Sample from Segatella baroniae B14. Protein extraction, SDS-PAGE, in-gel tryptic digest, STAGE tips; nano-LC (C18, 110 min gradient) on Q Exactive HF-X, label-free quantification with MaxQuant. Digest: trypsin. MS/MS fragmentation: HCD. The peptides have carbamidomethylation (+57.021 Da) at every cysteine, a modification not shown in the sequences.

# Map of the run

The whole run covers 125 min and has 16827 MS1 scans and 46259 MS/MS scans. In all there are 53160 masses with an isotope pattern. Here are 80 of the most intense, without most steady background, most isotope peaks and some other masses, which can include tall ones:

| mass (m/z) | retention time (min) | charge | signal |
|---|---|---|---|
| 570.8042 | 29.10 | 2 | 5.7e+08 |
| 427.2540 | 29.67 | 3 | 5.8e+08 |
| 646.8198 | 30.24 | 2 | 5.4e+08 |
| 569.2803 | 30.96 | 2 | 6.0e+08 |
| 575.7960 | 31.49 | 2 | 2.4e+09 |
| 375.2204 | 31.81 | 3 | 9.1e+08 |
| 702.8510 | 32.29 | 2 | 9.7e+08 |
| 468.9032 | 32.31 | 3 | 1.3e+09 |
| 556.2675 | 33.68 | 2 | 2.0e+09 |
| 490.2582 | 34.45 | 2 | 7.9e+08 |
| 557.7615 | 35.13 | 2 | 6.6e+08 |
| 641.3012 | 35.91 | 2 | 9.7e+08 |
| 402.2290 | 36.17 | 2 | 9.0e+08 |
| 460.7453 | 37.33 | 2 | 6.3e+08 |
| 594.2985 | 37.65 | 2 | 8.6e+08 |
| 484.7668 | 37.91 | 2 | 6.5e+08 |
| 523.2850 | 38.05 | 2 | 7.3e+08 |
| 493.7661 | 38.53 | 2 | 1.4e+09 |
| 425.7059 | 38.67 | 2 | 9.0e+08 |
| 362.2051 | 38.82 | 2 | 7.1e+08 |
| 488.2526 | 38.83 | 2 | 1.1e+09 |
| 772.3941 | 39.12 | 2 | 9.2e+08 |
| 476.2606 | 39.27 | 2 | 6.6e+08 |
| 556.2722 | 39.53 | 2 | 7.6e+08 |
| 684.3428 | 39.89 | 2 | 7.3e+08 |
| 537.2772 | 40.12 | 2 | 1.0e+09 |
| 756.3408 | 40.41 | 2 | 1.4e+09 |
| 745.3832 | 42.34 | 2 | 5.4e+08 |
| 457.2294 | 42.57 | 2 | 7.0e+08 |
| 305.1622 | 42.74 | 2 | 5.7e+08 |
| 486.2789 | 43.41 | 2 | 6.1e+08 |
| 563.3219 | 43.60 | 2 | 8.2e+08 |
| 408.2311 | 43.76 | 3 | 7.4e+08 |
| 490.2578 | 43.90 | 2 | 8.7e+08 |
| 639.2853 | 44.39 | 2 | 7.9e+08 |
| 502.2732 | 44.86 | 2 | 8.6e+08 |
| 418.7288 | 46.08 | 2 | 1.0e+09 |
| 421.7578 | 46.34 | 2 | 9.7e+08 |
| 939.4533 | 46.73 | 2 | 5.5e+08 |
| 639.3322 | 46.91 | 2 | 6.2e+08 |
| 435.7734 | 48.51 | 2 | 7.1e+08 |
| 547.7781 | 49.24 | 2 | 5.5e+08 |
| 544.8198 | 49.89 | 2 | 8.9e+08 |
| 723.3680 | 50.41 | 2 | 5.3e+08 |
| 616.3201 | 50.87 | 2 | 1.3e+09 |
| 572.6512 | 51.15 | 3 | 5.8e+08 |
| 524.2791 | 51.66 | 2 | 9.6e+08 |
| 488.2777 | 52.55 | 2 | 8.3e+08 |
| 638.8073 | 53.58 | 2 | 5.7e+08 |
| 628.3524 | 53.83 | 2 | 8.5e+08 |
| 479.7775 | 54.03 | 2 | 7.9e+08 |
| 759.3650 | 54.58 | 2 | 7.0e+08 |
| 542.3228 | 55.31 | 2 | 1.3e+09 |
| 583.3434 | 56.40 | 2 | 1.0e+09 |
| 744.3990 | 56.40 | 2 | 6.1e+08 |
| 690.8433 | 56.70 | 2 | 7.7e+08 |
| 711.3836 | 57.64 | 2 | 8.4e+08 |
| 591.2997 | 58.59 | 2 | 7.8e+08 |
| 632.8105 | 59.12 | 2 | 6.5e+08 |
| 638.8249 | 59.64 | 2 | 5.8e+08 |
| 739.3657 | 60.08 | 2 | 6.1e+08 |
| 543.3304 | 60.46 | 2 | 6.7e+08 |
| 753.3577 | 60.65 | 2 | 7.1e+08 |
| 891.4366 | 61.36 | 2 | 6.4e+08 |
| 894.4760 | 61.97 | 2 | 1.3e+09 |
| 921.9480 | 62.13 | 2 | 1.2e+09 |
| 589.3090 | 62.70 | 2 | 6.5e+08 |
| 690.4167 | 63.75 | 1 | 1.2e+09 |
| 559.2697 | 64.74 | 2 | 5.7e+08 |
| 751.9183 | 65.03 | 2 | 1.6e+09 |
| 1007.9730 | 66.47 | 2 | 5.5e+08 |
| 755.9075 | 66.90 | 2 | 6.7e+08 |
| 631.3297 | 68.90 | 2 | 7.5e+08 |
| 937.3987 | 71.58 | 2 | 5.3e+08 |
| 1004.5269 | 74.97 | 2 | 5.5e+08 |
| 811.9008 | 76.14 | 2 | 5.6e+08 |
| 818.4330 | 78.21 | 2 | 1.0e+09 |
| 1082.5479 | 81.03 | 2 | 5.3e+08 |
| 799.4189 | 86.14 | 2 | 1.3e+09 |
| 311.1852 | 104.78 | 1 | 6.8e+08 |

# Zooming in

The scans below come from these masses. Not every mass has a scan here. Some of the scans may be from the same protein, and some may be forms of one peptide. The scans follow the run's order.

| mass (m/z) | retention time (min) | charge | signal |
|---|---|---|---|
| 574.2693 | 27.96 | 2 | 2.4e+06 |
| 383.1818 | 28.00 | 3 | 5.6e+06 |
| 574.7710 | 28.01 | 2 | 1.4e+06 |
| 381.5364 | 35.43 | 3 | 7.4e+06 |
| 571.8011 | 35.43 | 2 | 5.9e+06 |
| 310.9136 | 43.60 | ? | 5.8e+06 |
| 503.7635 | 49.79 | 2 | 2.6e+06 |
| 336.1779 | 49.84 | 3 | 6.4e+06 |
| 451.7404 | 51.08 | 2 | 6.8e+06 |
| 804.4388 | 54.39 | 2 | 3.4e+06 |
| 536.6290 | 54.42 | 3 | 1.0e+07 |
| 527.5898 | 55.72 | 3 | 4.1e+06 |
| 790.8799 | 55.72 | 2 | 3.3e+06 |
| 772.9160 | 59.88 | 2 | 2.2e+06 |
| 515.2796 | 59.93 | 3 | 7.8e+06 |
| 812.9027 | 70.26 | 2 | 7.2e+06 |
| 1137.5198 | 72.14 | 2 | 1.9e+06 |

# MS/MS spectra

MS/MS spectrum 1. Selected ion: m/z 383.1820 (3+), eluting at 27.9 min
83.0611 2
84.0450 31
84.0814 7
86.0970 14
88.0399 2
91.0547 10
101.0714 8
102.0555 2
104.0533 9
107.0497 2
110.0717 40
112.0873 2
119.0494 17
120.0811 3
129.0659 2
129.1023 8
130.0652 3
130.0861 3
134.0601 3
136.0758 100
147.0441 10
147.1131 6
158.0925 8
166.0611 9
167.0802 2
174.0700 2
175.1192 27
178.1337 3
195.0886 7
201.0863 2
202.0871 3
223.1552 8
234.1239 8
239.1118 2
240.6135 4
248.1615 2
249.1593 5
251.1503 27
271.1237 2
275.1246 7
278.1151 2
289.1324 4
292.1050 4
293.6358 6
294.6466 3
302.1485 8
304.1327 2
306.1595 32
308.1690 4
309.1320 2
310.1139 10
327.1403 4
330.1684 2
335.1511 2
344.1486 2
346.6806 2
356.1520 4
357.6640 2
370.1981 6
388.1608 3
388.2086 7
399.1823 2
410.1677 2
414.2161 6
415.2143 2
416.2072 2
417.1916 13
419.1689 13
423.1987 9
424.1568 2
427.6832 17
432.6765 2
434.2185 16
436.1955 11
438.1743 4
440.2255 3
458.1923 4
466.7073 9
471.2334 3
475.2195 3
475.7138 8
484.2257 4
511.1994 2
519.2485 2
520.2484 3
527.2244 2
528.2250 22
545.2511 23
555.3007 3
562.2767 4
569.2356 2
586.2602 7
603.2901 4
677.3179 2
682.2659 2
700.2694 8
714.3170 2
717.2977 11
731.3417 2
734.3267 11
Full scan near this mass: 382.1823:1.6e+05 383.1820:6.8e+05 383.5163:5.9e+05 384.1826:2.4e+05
Match: YLHGDQQMR
Estimated probability: 0.99
Annotated peaks: Imm-Q-NH3 84.0450, Imm-L/I 86.0970, Imm-D 88.0399, Imm-Q 101.0714, Imm-M 104.0533, Imm-H 110.0717, Imm-R-NH3 112.0873, Imm-Y 136.0758, y1-NH3 158.0925, y1 175.1192, int HG 195.0886, int LH-CO 223.1552, a2 249.1593, int LH 251.1503, y2-NH3 289.1324, b5++ 293.6358, y2 306.1595, int LHG 308.1690, int HGD 310.1139, b6++ 357.6640, b3 414.2161, y3-H2O 416.2072, y3-NH3 417.1916, int LHGD 423.1987, y7-NH3++ 427.6832, y3 434.2185, y7++ 436.1955, int HGDQ 438.1743, b4 471.2334, y8-NH3++ 484.2257, y4-NH3 545.2511, y4 562.2767, b5 586.2602, b6 714.3170, y6-NH3 717.2977, y6 734.3267

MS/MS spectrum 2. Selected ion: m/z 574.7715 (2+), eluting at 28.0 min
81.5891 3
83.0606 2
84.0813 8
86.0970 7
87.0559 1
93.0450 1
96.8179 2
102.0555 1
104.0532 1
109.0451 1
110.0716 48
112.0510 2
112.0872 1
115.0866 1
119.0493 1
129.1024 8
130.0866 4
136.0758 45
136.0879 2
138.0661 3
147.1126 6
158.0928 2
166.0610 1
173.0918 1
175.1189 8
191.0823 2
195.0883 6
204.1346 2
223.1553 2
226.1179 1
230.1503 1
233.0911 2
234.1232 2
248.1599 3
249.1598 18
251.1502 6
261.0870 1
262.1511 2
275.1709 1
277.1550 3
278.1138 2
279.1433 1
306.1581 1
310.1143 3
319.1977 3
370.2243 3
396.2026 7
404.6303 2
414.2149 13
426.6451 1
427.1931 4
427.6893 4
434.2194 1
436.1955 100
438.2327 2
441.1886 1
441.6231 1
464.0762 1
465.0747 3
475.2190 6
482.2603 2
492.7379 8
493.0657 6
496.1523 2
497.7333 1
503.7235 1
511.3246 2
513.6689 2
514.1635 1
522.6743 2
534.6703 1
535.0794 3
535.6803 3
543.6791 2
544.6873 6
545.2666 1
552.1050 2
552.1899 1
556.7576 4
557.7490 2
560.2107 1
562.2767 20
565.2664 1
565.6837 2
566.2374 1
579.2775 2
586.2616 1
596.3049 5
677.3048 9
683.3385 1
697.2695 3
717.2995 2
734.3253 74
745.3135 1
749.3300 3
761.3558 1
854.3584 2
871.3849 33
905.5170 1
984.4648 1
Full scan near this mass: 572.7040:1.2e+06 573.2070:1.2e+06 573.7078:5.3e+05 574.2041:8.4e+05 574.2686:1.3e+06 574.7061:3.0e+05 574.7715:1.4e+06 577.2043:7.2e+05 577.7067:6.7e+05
Match: YLHGDQQMR via the M+1 peak
Estimated probability: 0.99
Annotated peaks: Imm-L/I 86.0970, Imm-M 104.0532, Imm-H 110.0716, Imm-R-NH3 112.0872, Imm-Y 136.0758, y1-NH3 158.0928, y1 175.1189, int HG 195.0883, int LH-CO 223.1553, a2 249.1598, int LH 251.1502, b2 277.1550, y2 306.1581, int HGD 310.1143, b3-H2O 396.2026, b3 414.2149, y7-H2O++ 427.1931, y3 434.2194, y7++ 436.1955, y8++ 492.7379, y4 562.2767, parent-H2O++ 565.2664, b5 586.2616, y5 677.3048, y6-NH3 717.2995, y6 734.3253, y7-NH3 854.3584, y7 871.3849, y8 984.4648

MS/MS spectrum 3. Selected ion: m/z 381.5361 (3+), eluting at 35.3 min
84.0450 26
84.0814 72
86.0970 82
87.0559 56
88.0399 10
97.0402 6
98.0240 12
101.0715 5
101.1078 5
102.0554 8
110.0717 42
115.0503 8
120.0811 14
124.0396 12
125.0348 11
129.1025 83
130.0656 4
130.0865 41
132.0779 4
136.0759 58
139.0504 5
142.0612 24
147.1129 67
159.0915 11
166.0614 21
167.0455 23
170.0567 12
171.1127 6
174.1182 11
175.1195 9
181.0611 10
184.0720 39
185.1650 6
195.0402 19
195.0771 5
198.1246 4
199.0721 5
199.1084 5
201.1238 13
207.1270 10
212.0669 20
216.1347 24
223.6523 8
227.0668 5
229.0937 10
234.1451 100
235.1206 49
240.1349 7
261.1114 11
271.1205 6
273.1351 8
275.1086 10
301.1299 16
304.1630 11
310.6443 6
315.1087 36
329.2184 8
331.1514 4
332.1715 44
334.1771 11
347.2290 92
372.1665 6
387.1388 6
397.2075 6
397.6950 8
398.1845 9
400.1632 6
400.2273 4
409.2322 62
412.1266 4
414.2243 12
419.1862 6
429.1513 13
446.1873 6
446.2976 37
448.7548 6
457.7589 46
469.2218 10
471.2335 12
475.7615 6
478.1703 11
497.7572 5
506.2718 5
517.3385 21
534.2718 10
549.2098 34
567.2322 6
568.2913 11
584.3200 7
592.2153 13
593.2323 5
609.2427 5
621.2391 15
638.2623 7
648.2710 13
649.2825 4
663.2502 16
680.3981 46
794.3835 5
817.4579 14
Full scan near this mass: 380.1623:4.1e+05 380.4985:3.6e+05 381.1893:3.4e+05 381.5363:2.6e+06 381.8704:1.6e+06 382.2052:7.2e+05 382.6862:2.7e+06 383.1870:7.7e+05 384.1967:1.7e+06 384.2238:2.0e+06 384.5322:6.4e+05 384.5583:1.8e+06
Match: NNPHYAVLSK
Estimated probability: 0.99
Annotated peaks: Imm-K-NH3 84.0814, Imm-L/I 86.0970, a1 87.0559, Imm-K 101.1078, Imm-H 110.0717, y1-H2O 129.1025, y1-NH3 130.0865, Imm-Y 136.0759, y1 147.1129, int AV 171.1127, y3++ 174.1182, int LS 201.1238, b2-NH3 212.0669, y2-H2O 216.1347, y4++ 223.6523, b2 229.0937, y2 234.1451, int PH 235.1206, int HY-CO 273.1351, int HY 301.1299, y3-H2O 329.2184, int YAV 334.1771, y3 347.2290, int HYA 372.1665, int PHY 398.1845, y7-H2O++ 400.2273, y7++ 409.2322, y4 446.2976, y8-H2O++ 448.7548, y8++ 457.7589, int PHYA 469.2218, int HYAV 471.2335, y9-NH3++ 506.2718, y5 517.3385, int PHYAV 568.2913, b5-NH3 609.2427, y6 680.3981, y7 817.4579

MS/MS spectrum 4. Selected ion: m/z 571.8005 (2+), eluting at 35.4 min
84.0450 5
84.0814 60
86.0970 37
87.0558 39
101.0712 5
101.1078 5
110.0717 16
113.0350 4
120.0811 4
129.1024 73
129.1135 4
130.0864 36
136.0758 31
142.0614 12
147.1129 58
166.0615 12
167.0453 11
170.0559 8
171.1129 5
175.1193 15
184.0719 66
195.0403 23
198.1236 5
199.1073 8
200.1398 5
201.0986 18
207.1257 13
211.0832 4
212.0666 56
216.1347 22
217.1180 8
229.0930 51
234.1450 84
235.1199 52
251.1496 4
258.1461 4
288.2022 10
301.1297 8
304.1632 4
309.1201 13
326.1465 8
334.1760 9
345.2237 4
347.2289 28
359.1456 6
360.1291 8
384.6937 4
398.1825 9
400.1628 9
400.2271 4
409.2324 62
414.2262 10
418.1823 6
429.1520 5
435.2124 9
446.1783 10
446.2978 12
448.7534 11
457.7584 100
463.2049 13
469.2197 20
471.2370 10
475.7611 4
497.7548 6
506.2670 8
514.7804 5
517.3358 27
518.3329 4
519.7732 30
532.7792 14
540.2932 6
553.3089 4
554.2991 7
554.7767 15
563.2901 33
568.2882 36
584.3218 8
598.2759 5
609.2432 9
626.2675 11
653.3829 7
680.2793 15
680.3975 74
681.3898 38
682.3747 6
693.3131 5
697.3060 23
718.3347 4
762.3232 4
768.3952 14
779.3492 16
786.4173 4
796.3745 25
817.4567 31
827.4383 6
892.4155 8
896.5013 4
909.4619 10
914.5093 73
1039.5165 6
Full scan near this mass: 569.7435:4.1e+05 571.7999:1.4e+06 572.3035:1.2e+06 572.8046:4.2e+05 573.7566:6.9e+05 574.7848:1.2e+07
The same neutral mass as scan 3, in a different charge state and at about the same time. Shared peaks include that scan's y2, y3, y4, y5, y6, y7, y7++ and y8++.
Match: NNPHYAVLSK
Estimated probability: 0.99
Annotated peaks: Imm-K-NH3 84.0814, Imm-L/I 86.0970, a1 87.0558, Imm-K 101.1078, Imm-H 110.0717, y1-H2O 129.1024, y1-NH3 130.0864, Imm-Y 136.0758, y1 147.1129, int AV 171.1129, a2 201.0986, int PH-CO 207.1257, b2-H2O 211.0832, b2-NH3 212.0666, y2-H2O 216.1347, y2-NH3 217.1180, b2 229.0930, y2 234.1450, int PH 235.1199, int HY 301.1297, b3-NH3 309.1201, b3 326.1465, int YAV 334.1760, y3 347.2289, int PHY 398.1825, y7-H2O++ 400.2271, y7++ 409.2324, a4 435.2124, b4-NH3 446.1783, y4 446.2978, y8-H2O++ 448.7534, y8++ 457.7584, b4 463.2049, int PHYA 469.2197, int HYAV 471.2370, y9-NH3++ 506.2670, y9++ 514.7804, y5 517.3358, parent-NH3++ 563.2901, int PHYAV 568.2882, a5 598.2759, b5-NH3 609.2432, b5 626.2675, b6-NH3 680.2793, y6 680.3975, b6 697.3060, b7-NH3 779.3492, b7 796.3745, y7 817.4567, y8-H2O 896.5013, b8 909.4619, y8 914.5093

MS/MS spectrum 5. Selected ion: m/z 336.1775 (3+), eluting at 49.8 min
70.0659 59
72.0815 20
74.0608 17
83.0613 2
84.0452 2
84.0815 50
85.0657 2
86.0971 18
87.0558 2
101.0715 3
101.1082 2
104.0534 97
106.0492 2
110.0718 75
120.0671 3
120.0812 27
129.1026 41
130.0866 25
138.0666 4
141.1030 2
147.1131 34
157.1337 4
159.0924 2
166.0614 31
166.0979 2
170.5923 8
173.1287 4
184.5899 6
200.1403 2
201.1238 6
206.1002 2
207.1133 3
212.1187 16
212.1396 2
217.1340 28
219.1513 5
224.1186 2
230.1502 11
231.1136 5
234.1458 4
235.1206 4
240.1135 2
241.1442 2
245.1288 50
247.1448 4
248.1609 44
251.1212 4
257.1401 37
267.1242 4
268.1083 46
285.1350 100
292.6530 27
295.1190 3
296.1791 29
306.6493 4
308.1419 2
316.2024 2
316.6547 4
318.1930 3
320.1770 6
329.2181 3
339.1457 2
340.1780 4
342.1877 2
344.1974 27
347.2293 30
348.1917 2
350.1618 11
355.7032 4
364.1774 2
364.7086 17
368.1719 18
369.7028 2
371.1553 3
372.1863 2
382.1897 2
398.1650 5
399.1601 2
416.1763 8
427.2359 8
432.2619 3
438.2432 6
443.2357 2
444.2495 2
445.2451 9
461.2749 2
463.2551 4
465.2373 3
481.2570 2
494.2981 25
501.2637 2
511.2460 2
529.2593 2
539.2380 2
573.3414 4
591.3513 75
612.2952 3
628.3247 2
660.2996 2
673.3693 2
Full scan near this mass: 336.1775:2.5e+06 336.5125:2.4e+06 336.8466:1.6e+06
Match: MFHPFVTK
Estimated probability: 0.99
Annotated peaks: Imm-P 70.0659, Imm-V 72.0815, y1++ 74.0608, Imm-K-NH3 84.0815, Imm-K 101.1082, Imm-M 104.0534, Imm-H 110.0718, Imm-F 120.0812, y1-H2O 129.1026, y1-NH3 130.0866, y1 147.1131, int VT-CO 173.1287, int VT 201.1238, int PF-CO 217.1340, int FV-CO 219.1513, y2-H2O 230.1502, int HP 235.1206, int PF 245.1288, int FV 247.1448, y2 248.1609, a2 251.1212, int FH-CO 257.1401, int FH 285.1350, y5++ 296.1791, y3-H2O 329.2181, int PFV 344.1974, y3 347.2293, int FVT 348.1917, y6-H2O++ 355.7032, y6++ 364.7086, int FHP 382.1897, b3-H2O 398.1650, b3 416.1763, y7++ 438.2432, int PFVT 445.2451, int HPFV 481.2570, y4 494.2981, int FHPF 529.2593, y5-H2O 573.3414, y5 591.3513, b5 660.2996

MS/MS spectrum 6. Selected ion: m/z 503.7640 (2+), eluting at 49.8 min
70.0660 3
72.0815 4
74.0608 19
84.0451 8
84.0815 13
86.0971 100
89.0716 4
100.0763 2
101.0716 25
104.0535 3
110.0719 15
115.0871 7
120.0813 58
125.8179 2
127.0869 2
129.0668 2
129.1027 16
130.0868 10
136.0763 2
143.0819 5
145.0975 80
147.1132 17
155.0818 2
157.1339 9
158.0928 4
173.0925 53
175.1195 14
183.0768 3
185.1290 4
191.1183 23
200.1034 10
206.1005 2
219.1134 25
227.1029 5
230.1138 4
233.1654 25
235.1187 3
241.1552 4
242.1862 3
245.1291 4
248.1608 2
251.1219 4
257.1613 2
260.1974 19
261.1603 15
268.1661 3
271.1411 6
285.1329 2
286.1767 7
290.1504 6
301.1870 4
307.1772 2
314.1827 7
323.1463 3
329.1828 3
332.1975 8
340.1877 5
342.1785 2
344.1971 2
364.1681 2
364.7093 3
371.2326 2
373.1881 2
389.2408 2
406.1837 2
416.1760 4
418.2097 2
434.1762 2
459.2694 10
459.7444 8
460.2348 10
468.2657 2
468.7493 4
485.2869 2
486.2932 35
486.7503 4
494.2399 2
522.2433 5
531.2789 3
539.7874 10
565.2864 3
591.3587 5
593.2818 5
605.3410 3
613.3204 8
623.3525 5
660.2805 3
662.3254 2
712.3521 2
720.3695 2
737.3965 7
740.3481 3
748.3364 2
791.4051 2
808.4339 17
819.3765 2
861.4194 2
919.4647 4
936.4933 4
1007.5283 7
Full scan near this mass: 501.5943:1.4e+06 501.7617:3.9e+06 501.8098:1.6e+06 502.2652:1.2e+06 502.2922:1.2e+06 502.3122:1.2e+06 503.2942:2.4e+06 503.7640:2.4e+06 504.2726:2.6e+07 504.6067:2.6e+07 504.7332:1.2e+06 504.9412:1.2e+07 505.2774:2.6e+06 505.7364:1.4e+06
Same neutral mass as scan 5, at another charge and at about the same time. The peaks in common include scan 5's b3, y1, y2 and y6++.
Match: MFHPFVTK
Estimated probability: 0.90
Annotated peaks: Imm-P 70.0660, Imm-V 72.0815, Imm-T 74.0608, Imm-K-NH3 84.0815, Imm-M 104.0535, Imm-H 110.0719, Imm-F 120.0813, y1-H2O 129.1027, y1-NH3 130.0868, y1 147.1132, y2 248.1608, a2 251.1219, y6++ 364.7093, b3 416.1760
Apparently also in the isolation window: TAIFAAQANHPELK (3+, m/z 504.27): b2 173.0925, y2 260.1974, b3 286.1767, y3 389.2408, y4 486.2932, y5 623.3525, y6 737.3965, y7 808.4339, y8 936.4933, y9 1007.5283

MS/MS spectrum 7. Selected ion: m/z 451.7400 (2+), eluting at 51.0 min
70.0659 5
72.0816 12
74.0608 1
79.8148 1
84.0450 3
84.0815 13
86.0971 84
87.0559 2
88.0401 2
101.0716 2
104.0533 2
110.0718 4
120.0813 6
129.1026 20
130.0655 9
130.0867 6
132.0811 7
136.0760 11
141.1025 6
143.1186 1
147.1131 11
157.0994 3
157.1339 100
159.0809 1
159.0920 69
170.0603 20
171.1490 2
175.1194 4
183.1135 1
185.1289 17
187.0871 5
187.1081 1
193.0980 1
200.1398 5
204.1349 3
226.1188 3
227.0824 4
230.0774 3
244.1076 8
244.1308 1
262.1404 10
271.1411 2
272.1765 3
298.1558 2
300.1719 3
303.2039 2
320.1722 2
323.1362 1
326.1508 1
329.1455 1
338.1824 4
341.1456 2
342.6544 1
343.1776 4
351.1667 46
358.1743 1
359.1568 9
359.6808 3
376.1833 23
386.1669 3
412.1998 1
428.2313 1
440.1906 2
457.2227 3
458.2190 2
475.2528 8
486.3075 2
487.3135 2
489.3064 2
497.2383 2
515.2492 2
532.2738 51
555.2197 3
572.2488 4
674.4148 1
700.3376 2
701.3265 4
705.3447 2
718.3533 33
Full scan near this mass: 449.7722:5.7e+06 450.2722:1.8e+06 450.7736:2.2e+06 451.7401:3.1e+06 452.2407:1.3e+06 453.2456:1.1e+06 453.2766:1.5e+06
Match: ALWGVNDK
Estimated probability: 0.99
Annotated peaks: Imm-V 72.0816, Imm-K-NH3 84.0815, Imm-L/I 86.0971, Imm-N 87.0559, Imm-D 88.0401, y1-H2O 129.1026, y1-NH3 130.0867, y1 147.1131, int GV 157.0994, a2 157.1339, Imm-W 159.0920, b2 185.1289, int ND 230.0774, int WG 244.1076, y2-H2O 244.1308, y2 262.1404, int GVN 271.1411, int LW-CO 272.1765, int LW 300.1719, int VND 329.1455, int WGV 343.1776, y6-NH3++ 351.1667, y3-H2O 358.1743, y3-NH3 359.1568, y6++ 359.6808, y3 376.1833, int GVND 386.1669, b4 428.2313, int WGVN 457.2227, y4 475.2528, y5-NH3 515.2492, y5 532.2738, y6-H2O 700.3376, y6-NH3 701.3265, y6 718.3533

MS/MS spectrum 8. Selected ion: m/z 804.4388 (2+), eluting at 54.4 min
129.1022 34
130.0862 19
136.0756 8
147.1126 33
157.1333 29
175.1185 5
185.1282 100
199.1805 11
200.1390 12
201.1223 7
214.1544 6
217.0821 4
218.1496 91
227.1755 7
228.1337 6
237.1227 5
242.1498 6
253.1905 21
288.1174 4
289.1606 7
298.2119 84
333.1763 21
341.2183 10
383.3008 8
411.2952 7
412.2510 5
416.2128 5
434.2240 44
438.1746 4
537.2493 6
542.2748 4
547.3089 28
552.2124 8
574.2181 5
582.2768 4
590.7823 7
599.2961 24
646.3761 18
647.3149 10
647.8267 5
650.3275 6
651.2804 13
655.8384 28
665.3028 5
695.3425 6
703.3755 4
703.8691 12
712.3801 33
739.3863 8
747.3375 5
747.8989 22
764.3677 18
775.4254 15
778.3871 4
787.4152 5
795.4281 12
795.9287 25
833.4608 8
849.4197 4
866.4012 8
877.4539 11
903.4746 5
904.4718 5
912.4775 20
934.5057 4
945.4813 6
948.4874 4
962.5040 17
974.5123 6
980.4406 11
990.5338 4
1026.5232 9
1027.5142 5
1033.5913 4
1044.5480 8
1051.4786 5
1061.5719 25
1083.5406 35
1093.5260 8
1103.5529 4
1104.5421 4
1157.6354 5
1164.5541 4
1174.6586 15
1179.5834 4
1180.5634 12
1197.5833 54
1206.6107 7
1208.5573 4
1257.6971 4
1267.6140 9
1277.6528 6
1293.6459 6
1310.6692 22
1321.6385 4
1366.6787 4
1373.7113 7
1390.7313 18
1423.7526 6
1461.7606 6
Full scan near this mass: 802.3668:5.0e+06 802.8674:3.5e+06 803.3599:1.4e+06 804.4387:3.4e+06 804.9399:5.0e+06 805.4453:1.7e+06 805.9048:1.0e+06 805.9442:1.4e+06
Match: IALLNGNHEVITDAK
Estimated probability: 0.99
Annotated peaks: y1-H2O 129.1022, y1-NH3 130.0862, y1 147.1126, a2 157.1333, b2 185.1282, int LL-CO 199.1805, y2-H2O 200.1390, y2-NH3 201.1223, int TD 217.0821, y2 218.1496, int LL 227.1755, int LN 228.1337, int TDA 288.1174, b3 298.2119, y3 333.1763, int LLN 341.2183, a4 383.3008, b4 411.2952, y4-H2O 416.2128, y4 434.2240, int GNHE 438.1746, y10++ 542.2748, y5 547.3089, y11-NH3++ 590.7823, y11++ 599.2961, y6 646.3761, y12++ 655.8384, y13-H2O++ 703.3755, y13-NH3++ 703.8691, y13++ 712.3801, y14-NH3++ 739.3863, y14++ 747.8989, y7 775.4254, parent-H2O++ 795.4281, parent-NH3++ 795.9287, b8 833.4608, y8 912.4775, a9 934.5057, b9-NH3 945.4813, b9 962.5040, y9 1026.5232, b10-NH3 1044.5480, b10 1061.5719, y10 1083.5406, b11-NH3 1157.6354, b11 1174.6586, y11-H2O 1179.5834, y11-NH3 1180.5634, y11 1197.5833, b12-H2O 1257.6971, y12-NH3 1293.6459, y12 1310.6692, b13-NH3 1373.7113, b13 1390.7313, y13 1423.7526, b14 1461.7606

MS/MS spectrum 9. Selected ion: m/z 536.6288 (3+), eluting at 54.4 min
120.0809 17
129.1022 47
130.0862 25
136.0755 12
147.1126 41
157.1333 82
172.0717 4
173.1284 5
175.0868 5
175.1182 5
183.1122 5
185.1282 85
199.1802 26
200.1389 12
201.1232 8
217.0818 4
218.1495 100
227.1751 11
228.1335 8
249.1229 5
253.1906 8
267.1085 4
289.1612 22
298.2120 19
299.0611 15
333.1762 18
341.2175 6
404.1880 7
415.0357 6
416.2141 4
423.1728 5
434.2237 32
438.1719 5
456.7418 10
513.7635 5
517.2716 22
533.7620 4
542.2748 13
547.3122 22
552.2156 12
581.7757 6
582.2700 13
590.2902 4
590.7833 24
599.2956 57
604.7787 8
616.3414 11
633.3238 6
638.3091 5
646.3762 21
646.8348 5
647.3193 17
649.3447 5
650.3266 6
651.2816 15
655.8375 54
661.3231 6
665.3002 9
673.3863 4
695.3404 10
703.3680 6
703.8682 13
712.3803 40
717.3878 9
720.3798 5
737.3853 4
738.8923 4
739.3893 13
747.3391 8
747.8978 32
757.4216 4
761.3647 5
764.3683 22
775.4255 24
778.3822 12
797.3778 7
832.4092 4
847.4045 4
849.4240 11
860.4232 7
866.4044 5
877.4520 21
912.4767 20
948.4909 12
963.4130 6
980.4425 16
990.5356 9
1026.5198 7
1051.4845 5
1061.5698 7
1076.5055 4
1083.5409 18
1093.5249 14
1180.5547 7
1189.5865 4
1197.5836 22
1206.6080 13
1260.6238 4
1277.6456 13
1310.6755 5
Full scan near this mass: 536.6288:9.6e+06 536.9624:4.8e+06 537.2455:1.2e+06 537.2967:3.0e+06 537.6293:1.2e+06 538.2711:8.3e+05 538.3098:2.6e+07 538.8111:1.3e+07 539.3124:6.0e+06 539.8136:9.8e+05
The same neutral mass as scan 8, in a different charge state and at about the same time. Recurring here: scan 8's y10, y10++, y11, y11++, y12, y12++, y13++ and y14++.
Match: IALLNGNHEVITDAK
Estimated probability: 0.99
Annotated peaks: y1-H2O 129.1022, y1-NH3 130.0862, y1 147.1126, a2 157.1333, int NG 172.0717, b2 185.1282, int LL-CO 199.1802, y2-H2O 200.1389, y2-NH3 201.1232, int TD 217.0818, y2 218.1495, int LL 227.1751, int LN 228.1335, int HE 267.1085, b3 298.2120, y3 333.1762, int LLN 341.2175, y4-H2O 416.2141, int NGNH 423.1728, y4 434.2237, int GNHE 438.1719, y8++ 456.7418, y9++ 513.7635, y10-NH3++ 533.7620, y10++ 542.2748, y5 547.3122, y11-H2O++ 590.2902, y11-NH3++ 590.7833, y11++ 599.2956, y6 646.3762, y12-H2O++ 646.8348, y12-NH3++ 647.3193, y12++ 655.8375, y13-H2O++ 703.3680, y13-NH3++ 703.8682, y13++ 712.3803, y14-H2O++ 738.8923, y14-NH3++ 739.3893, y14++ 747.8978, y7 775.4255, y8 912.4767, y9 1026.5198, b10 1061.5698, y10 1083.5409, y11-NH3 1180.5547, y11 1197.5836, y12 1310.6755

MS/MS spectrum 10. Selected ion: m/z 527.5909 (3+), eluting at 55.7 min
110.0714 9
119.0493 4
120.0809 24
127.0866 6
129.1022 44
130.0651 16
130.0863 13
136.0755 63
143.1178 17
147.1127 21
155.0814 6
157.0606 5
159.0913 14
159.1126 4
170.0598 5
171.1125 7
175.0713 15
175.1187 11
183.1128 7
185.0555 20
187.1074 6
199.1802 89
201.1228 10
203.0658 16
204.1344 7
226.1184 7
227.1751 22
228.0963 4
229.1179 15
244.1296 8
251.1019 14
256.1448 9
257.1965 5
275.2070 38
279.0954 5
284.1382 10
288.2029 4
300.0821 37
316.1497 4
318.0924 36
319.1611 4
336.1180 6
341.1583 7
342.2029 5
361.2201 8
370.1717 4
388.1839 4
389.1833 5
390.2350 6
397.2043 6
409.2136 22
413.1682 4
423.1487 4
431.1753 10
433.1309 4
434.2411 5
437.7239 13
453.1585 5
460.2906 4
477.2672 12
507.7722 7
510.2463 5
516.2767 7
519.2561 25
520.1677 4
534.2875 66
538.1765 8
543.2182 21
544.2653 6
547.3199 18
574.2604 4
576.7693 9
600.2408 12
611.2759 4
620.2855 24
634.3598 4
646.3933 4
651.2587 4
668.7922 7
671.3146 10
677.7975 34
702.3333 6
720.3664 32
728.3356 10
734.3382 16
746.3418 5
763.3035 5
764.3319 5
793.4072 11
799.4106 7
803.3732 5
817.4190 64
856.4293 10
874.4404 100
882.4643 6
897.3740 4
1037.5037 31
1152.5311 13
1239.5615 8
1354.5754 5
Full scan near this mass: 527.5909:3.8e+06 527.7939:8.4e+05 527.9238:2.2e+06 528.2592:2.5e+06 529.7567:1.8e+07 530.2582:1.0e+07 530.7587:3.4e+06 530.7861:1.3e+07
Match: LLDSDYGPWGSDKK
Estimated probability: 0.99
Annotated peaks: int GP-CO 127.0866, y1-H2O 129.1022, y1-NH3 130.0863, Imm-Y 136.0755, y1 147.1127, int GP 155.0814, Imm-W 159.0913, int DS-CO 175.0713, int DS-H2O 185.0555, y3-NH3++ 187.1074, a2 199.1802, int LD-CO 201.1228, int DS 203.0658, b2 227.1751, int LD 229.1179, int DK 244.1296, int DY-CO 251.1019, int PW-CO 256.1448, y2-H2O 257.1965, y2 275.2070, int DY 279.0954, int PW 284.1382, int DSD-H2O 300.0821, int LDS 316.1497, int DSD 318.0924, int DYG 336.1180, int GPW 341.1583, b3 342.2029, int GSDK 388.1839, y3 390.2350, y7++ 409.2136, int SDYG 423.1487, int LDSD 431.1753, y8++ 437.7239, y4 477.2672, y9-H2O++ 510.2463, y5-H2O 516.2767, y9++ 519.2561, y5 534.2875, int PWGSD 543.2182, b5 544.2653, y10++ 576.7693, y11-H2O++ 611.2759, y11++ 620.2855, y12-H2O++ 668.7922, int PWGSDK 671.3146, y12++ 677.7975, y6 720.3664, y13++ 734.3382, b7-H2O 746.3418, y7-H2O 799.4106, y7 817.4190, y8-H2O 856.4293, y8 874.4404, y9 1037.5037, y10 1152.5311, y11 1239.5615

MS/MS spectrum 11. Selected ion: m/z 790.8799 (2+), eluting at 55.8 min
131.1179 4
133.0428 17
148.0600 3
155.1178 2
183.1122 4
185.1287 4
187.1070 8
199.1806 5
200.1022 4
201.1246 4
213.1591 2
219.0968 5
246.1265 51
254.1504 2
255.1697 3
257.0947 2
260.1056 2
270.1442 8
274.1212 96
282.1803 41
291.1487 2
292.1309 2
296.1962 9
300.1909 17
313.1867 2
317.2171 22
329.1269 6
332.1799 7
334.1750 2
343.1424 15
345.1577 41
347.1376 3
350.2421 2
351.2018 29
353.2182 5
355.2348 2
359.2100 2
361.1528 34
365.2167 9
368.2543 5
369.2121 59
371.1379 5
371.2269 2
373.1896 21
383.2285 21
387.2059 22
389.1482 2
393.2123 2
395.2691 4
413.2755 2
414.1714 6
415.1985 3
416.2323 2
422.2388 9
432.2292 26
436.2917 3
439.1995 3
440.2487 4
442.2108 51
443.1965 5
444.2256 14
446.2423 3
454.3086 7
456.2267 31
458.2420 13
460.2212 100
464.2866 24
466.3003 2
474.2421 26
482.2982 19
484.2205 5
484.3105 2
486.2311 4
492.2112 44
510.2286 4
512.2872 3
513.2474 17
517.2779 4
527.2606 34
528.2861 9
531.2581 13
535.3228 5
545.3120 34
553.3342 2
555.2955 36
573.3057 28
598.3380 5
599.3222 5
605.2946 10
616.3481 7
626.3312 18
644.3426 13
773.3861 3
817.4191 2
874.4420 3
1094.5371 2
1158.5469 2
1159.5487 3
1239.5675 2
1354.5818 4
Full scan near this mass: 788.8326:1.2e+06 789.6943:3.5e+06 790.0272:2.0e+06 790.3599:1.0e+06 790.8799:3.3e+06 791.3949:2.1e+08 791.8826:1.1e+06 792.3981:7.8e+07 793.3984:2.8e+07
The same neutral mass as scan 10, in a different charge state and at about the same time. Shared peaks include that scan's y7, y8 and y11.
Match: LLDSDYGPWGSDKK
Estimated probability: 0.90
Annotated peaks: a2 199.1806, y7 817.4191, y8 874.4420, y11 1239.5675, y12 1354.5818

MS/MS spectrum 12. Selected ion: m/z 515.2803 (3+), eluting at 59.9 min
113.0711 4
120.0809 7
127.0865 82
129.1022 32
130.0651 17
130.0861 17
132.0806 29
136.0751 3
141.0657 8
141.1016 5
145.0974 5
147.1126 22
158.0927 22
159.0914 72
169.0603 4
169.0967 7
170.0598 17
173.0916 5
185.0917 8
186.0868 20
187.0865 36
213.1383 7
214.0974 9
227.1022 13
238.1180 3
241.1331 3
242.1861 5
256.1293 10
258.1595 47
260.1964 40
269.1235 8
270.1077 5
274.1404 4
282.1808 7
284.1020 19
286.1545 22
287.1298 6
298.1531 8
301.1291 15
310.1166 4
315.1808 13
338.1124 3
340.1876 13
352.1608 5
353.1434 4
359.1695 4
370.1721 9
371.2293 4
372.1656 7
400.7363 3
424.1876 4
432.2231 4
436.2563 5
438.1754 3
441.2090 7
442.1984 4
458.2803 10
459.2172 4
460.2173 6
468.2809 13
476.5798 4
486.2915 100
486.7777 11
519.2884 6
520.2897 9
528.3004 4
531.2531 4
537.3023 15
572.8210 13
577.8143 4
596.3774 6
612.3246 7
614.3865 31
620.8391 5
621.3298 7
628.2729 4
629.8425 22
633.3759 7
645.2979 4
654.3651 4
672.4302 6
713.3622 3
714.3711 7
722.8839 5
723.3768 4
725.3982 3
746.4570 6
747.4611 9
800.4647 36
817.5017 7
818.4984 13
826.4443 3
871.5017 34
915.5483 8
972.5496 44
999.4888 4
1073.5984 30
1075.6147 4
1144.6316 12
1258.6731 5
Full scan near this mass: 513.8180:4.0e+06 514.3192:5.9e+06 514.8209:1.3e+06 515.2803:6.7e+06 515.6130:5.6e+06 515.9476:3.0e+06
Match: VWNATTAWKPELK
Estimated probability: 0.99
Annotated peaks: y1-H2O 129.1022, y1-NH3 130.0861, int AT-CO 145.0974, y1 147.1126, int NA-CO 158.0927, Imm-W 159.0914, int AT 173.0916, int NA 186.0868, int PE 227.1022, y2-H2O 242.1861, int ATT-H2O 256.1293, a2 258.1595, y2 260.1964, int ATT 274.1404, b2 286.1545, int WN 301.1291, int WK 315.1808, int PEL 340.1876, int TAW 359.1695, y3-H2O 371.2293, int WNA 372.1656, y6++ 400.7363, y7++ 436.2563, int TTAW 460.2173, y4-H2O 468.2809, y4 486.2915, y8++ 486.7777, y9-H2O++ 528.3004, y9++ 537.3023, y10++ 572.8210, y5-H2O 596.3774, y5 614.3865, y11-H2O++ 620.8391, y11-NH3++ 621.3298, y11++ 629.8425, y12-NH3++ 714.3711, y12++ 722.8839, y6 800.4647, y7 871.5017, y8 972.5496, y9 1073.5984, y10 1144.6316, y11 1258.6731

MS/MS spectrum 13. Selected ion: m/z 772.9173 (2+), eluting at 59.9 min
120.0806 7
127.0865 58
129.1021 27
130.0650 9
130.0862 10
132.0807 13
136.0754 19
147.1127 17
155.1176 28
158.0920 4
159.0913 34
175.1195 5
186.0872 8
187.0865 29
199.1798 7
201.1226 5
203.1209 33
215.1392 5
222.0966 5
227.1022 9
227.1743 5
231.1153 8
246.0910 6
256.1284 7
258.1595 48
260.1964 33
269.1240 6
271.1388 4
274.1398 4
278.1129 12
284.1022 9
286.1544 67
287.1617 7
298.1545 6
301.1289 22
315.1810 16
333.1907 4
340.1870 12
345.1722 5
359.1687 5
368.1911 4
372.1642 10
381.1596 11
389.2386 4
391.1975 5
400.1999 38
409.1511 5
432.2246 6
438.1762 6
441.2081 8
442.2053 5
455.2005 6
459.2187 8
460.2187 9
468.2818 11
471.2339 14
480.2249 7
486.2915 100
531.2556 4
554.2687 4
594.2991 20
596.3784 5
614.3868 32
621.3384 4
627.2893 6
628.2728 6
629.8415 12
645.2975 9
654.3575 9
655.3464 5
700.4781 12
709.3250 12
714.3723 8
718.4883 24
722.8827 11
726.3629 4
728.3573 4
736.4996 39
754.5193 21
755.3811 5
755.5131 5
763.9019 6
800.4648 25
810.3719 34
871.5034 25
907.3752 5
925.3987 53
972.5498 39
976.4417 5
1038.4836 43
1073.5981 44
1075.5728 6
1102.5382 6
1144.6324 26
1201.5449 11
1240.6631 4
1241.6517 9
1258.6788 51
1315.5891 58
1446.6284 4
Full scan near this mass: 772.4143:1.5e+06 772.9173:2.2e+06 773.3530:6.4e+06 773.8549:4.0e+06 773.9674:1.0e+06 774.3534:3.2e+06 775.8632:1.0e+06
Match: VWNATTAWKPELK via the M+1 peak
Estimated probability: 0.99
Annotated peaks: y1-H2O 129.1021, y1-NH3 130.0862, y1 147.1127, int NA-CO 158.0920, Imm-W 159.0913, int NA 186.0872, int PE 227.1022, int ATT-H2O 256.1284, a2 258.1595, y2 260.1964, int ATT 274.1398, b2 286.1544, int WN 301.1289, int WK 315.1810, int PEL 340.1870, int TAW 359.1687, int WNA 372.1642, y3 389.2386, b3 400.1999, int TTAW 460.2187, y4-H2O 468.2818, b4 471.2339, y4 486.2915, b5-H2O 554.2687, y5-H2O 596.3784, y5 614.3868, y11++ 629.8415, y12-NH3++ 714.3723, y12++ 722.8827, b7-H2O 726.3629, parent-NH3++ 763.9019, y6 800.4648, y7 871.5034, y8 972.5498, y9 1073.5981, y10 1144.6324, y11-H2O 1240.6631, y11-NH3 1241.6517, y11 1258.6788

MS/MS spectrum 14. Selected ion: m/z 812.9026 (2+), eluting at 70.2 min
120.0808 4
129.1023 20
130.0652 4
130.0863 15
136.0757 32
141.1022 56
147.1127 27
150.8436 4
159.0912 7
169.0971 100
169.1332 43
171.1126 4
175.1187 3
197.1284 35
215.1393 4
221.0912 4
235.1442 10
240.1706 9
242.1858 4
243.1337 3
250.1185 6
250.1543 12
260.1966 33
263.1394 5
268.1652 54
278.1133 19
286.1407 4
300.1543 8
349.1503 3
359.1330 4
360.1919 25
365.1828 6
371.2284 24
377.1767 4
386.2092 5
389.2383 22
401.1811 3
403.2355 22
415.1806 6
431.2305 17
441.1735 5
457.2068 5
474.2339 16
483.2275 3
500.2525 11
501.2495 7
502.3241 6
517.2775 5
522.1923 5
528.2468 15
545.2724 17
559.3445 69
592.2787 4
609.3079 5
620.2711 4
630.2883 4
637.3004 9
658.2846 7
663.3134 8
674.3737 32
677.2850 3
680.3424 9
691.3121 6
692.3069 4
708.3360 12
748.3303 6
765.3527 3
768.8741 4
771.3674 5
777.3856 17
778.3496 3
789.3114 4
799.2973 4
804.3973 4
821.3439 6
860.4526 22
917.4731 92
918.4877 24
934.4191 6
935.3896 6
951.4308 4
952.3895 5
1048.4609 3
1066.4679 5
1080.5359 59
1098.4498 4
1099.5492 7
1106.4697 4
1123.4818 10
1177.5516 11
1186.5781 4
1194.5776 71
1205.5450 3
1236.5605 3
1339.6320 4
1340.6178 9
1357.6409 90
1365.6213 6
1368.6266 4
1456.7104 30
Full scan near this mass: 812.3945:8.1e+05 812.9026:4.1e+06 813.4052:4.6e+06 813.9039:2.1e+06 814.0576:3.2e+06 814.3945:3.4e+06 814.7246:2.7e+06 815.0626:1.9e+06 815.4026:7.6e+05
Match: APVYNYGWDGIEIK
Estimated probability: 0.99
Annotated peaks: y1-H2O 129.1023, y1-NH3 130.0863, Imm-Y 136.0757, a2 141.1022, y1 147.1127, Imm-W 159.0912, b2 169.0971, int PV-CO 169.1332, int GI 171.1126, int PV 197.1284, int IE-CO 215.1393, int YG 221.0912, int VY-CO 235.1442, a3 240.1706, y2-H2O 242.1858, int IE 243.1337, int YN-CO 250.1185, b3-H2O 250.1543, y2 260.1966, int VY 263.1394, b3 268.1652, int YN 278.1133, int DGI 286.1407, int GIE 300.1543, int GWD 359.1330, int PVY 360.1919, y3-H2O 371.2284, y3 389.2383, a4 403.2355, int DGIE 415.1806, b4 431.2305, int YNY 441.1735, int PVYN 474.2339, y4 502.3241, a5 517.2775, b5-NH3 528.2468, b5 545.2724, y5 559.3445, int PVYNY 637.3004, y6 674.3737, a6 680.3424, b6-NH3 691.3121, b6 708.3360, b7-NH3 748.3303, b7 765.3527, y13-NH3++ 768.8741, y13++ 777.3856, parent-NH3++ 804.3973, y7 860.4526, y8 917.4731, b8 951.4308, b9-H2O 1048.4609, b9 1066.4679, y9 1080.5359, b10 1123.4818, y10-NH3 1177.5516, y10 1194.5776, b11 1236.5605, y11-H2O 1339.6320, y11-NH3 1340.6178, y11 1357.6409, b12 1365.6213, y12 1456.7104

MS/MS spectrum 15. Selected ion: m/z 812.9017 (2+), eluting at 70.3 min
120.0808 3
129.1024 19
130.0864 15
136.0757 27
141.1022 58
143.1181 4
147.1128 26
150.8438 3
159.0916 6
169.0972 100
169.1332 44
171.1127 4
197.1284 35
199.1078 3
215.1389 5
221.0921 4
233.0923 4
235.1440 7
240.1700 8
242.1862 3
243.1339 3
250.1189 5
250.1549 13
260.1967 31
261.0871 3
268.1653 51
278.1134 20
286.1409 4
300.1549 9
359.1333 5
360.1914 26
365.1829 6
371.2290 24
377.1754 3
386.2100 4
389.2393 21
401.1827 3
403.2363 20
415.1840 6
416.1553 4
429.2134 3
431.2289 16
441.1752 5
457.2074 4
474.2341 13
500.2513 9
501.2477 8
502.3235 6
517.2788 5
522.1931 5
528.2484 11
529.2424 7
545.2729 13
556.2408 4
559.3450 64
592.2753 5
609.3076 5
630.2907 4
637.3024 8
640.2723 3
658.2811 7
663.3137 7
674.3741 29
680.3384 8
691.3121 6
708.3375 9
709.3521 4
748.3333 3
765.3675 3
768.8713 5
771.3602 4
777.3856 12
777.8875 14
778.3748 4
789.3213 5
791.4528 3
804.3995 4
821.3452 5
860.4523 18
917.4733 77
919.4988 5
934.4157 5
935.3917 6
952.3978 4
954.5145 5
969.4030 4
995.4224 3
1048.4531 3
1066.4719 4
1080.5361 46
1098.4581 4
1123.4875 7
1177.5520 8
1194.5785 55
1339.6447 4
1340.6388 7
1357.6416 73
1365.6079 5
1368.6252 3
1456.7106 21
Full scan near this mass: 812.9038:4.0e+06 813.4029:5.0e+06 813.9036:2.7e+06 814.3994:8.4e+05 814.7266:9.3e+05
The same precursor as scan 14 and at about the same time. The peaks in common include scan 14's y6, y7, y8, y9, y10, y11, y12 and y13++.
Match: APVYNYGWDGIEIK
Estimated probability: 0.99
Annotated peaks: y1-H2O 129.1024, y1-NH3 130.0864, Imm-Y 136.0757, a2 141.1022, int GI-CO 143.1181, y1 147.1128, Imm-W 159.0916, b2 169.0972, int PV-CO 169.1332, int GI 171.1127, int PV 197.1284, int IE-CO 215.1389, int YG 221.0921, a3 240.1700, y2-H2O 242.1862, int IE 243.1339, int YN-CO 250.1189, b3-H2O 250.1549, y2 260.1967, b3 268.1653, int YN 278.1134, int DGI 286.1409, int GIE 300.1549, int GWD 359.1333, int PVY 360.1914, y3-H2O 371.2290, y3 389.2393, a4 403.2363, int DGIE 415.1840, int GWDG 416.1553, b4 431.2289, int YNY 441.1752, int PVYN 474.2341, y4 502.3235, a5 517.2788, b5-NH3 528.2484, b5 545.2729, y5 559.3450, int PVYNY 637.3024, y6 674.3741, a6 680.3384, b6-NH3 691.3121, b6 708.3375, b7-NH3 748.3333, y13-NH3++ 768.8713, y13++ 777.3856, y13++ 13C 777.8875, y7 860.4523, y8 917.4733, b8-NH3 934.4157, b9-H2O 1048.4531, b9 1066.4719, y9 1080.5361, b10 1123.4875, y10-NH3 1177.5520, y10 1194.5785, y11 1357.6416, b12 1365.6079, y12 1456.7106

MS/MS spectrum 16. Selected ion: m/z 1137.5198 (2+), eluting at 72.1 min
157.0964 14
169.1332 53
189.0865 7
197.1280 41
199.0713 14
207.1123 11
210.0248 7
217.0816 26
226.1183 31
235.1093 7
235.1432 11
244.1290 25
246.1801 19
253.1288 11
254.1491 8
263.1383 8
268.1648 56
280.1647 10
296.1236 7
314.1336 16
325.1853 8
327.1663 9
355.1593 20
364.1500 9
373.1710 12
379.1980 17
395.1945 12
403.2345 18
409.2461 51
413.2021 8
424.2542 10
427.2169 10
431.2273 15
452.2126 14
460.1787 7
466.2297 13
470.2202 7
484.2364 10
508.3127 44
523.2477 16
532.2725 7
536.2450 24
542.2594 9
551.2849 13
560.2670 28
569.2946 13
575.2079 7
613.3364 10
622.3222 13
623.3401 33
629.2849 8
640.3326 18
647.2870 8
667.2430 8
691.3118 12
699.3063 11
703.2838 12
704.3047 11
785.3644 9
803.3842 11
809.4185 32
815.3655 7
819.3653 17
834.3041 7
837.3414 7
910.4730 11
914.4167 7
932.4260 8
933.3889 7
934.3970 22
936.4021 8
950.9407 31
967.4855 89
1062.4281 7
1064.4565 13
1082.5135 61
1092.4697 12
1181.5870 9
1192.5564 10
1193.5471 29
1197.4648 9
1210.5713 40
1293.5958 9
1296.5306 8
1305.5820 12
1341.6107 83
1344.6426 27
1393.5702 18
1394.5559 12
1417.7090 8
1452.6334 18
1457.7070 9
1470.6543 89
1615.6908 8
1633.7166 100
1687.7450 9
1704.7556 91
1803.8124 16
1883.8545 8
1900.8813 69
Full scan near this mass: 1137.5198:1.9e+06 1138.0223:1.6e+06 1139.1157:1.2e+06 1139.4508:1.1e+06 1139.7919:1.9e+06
Match: GVSEPVAYEMQDGTWDVYVK via the M+1 peak
Estimated probability: 0.99
Annotated peaks: b2 157.0964, int PV-CO 169.1332, int SE-CO 189.0865, int PV 197.1280, int SE-H2O 199.0713, int AY-CO 207.1123, int SE 217.0816, b3-H2O 226.1183, int AY 235.1093, int VY-CO 235.1432, b3 244.1290, y2 246.1801, int VY 263.1383, int PVA 268.1648, int SEP-H2O 296.1236, int SEP 314.1336, b4-H2O 355.1593, int AYE 364.1500, b4 373.1710, y3 409.2461, int VSEP 413.2021, int PVAY 431.2273, b5-H2O 452.2126, int DGTW 460.1787, b5 470.2202, y4 508.3127, b6-H2O 551.2849, int PVAYE 560.2670, b6 569.2946, b7-H2O 622.3222, y5 623.3401, b7 640.3326, int PVAYEM 691.3118, b8 803.3842, y6 809.4185, y7 910.4730, b9-H2O 914.4167, b9 932.4260, y16++ 950.9407, y8 967.4855, y9 1082.5135, y10-H2O 1192.5564, y10-NH3 1193.5471, y10 1210.5713, y11 1341.6107, y12-H2O 1452.6334, y12 1470.6543, y13-H2O 1615.6908, y13 1633.7166, y14-NH3 1687.7450, y14 1704.7556, y15 1803.8124, y16-NH3 1883.8545, y16 1900.8813

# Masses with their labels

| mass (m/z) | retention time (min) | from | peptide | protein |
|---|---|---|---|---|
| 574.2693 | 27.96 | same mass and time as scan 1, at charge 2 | YLHGDQQMR | non-reducing end alpha-L-arabinofuranosidase (D8DZD6) |
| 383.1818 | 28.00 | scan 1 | YLHGDQQMR | non-reducing end alpha-L-arabinofuranosidase (D8DZD6) |
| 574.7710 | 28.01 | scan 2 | YLHGDQQMR via the M+1 peak | non-reducing end alpha-L-arabinofuranosidase (D8DZD6) |
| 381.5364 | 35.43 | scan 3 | NNPHYAVLSK | non-reducing end alpha-L-arabinofuranosidase (D8DZD6) |
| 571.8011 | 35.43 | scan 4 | NNPHYAVLSK | non-reducing end alpha-L-arabinofuranosidase (D8DZD6) |
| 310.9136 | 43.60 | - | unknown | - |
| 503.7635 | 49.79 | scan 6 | MFHPFVTK | non-reducing end alpha-L-arabinofuranosidase (D8DZD6) |
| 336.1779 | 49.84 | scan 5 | MFHPFVTK | non-reducing end alpha-L-arabinofuranosidase (D8DZD6) |
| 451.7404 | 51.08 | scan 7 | ALWGVNDK | non-reducing end alpha-L-arabinofuranosidase (D8DZD6) |
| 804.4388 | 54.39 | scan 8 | IALLNGNHEVITDAK | non-reducing end alpha-L-arabinofuranosidase (D8DZD6) |
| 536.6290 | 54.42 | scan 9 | IALLNGNHEVITDAK | non-reducing end alpha-L-arabinofuranosidase (D8DZD6) |
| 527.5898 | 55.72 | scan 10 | LLDSDYGPWGSDKK | non-reducing end alpha-L-arabinofuranosidase (D8DZD6) |
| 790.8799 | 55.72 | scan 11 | LLDSDYGPWGSDKK | non-reducing end alpha-L-arabinofuranosidase (D8DZD6) |
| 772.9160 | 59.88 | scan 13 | VWNATTAWKPELK via the M+1 peak | non-reducing end alpha-L-arabinofuranosidase (D8DZD6) |
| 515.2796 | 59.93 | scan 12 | VWNATTAWKPELK | non-reducing end alpha-L-arabinofuranosidase (D8DZD6) |
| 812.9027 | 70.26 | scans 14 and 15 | APVYNYGWDGIEIK | non-reducing end alpha-L-arabinofuranosidase (D8DZD6) |
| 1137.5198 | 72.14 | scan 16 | GVSEPVAYEMQDGTWDVYVK via the M+1 peak | non-reducing end alpha-L-arabinofuranosidase (D8DZD6) |

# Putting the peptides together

- Scans 1, 2, 3, 4, 5, 6, 7, 8, 9, 10, 11, 12, 13, 14, 15 and 16: 9 peptides of non-reducing end alpha-L-arabinofuranosidase (PBR_2496, D8DZD6, Segatella baroniae). These scans cover residues 51-72, 80-87, 114-133, 140-148, 279-291, 301-324 and 349-363 of its 817 residues.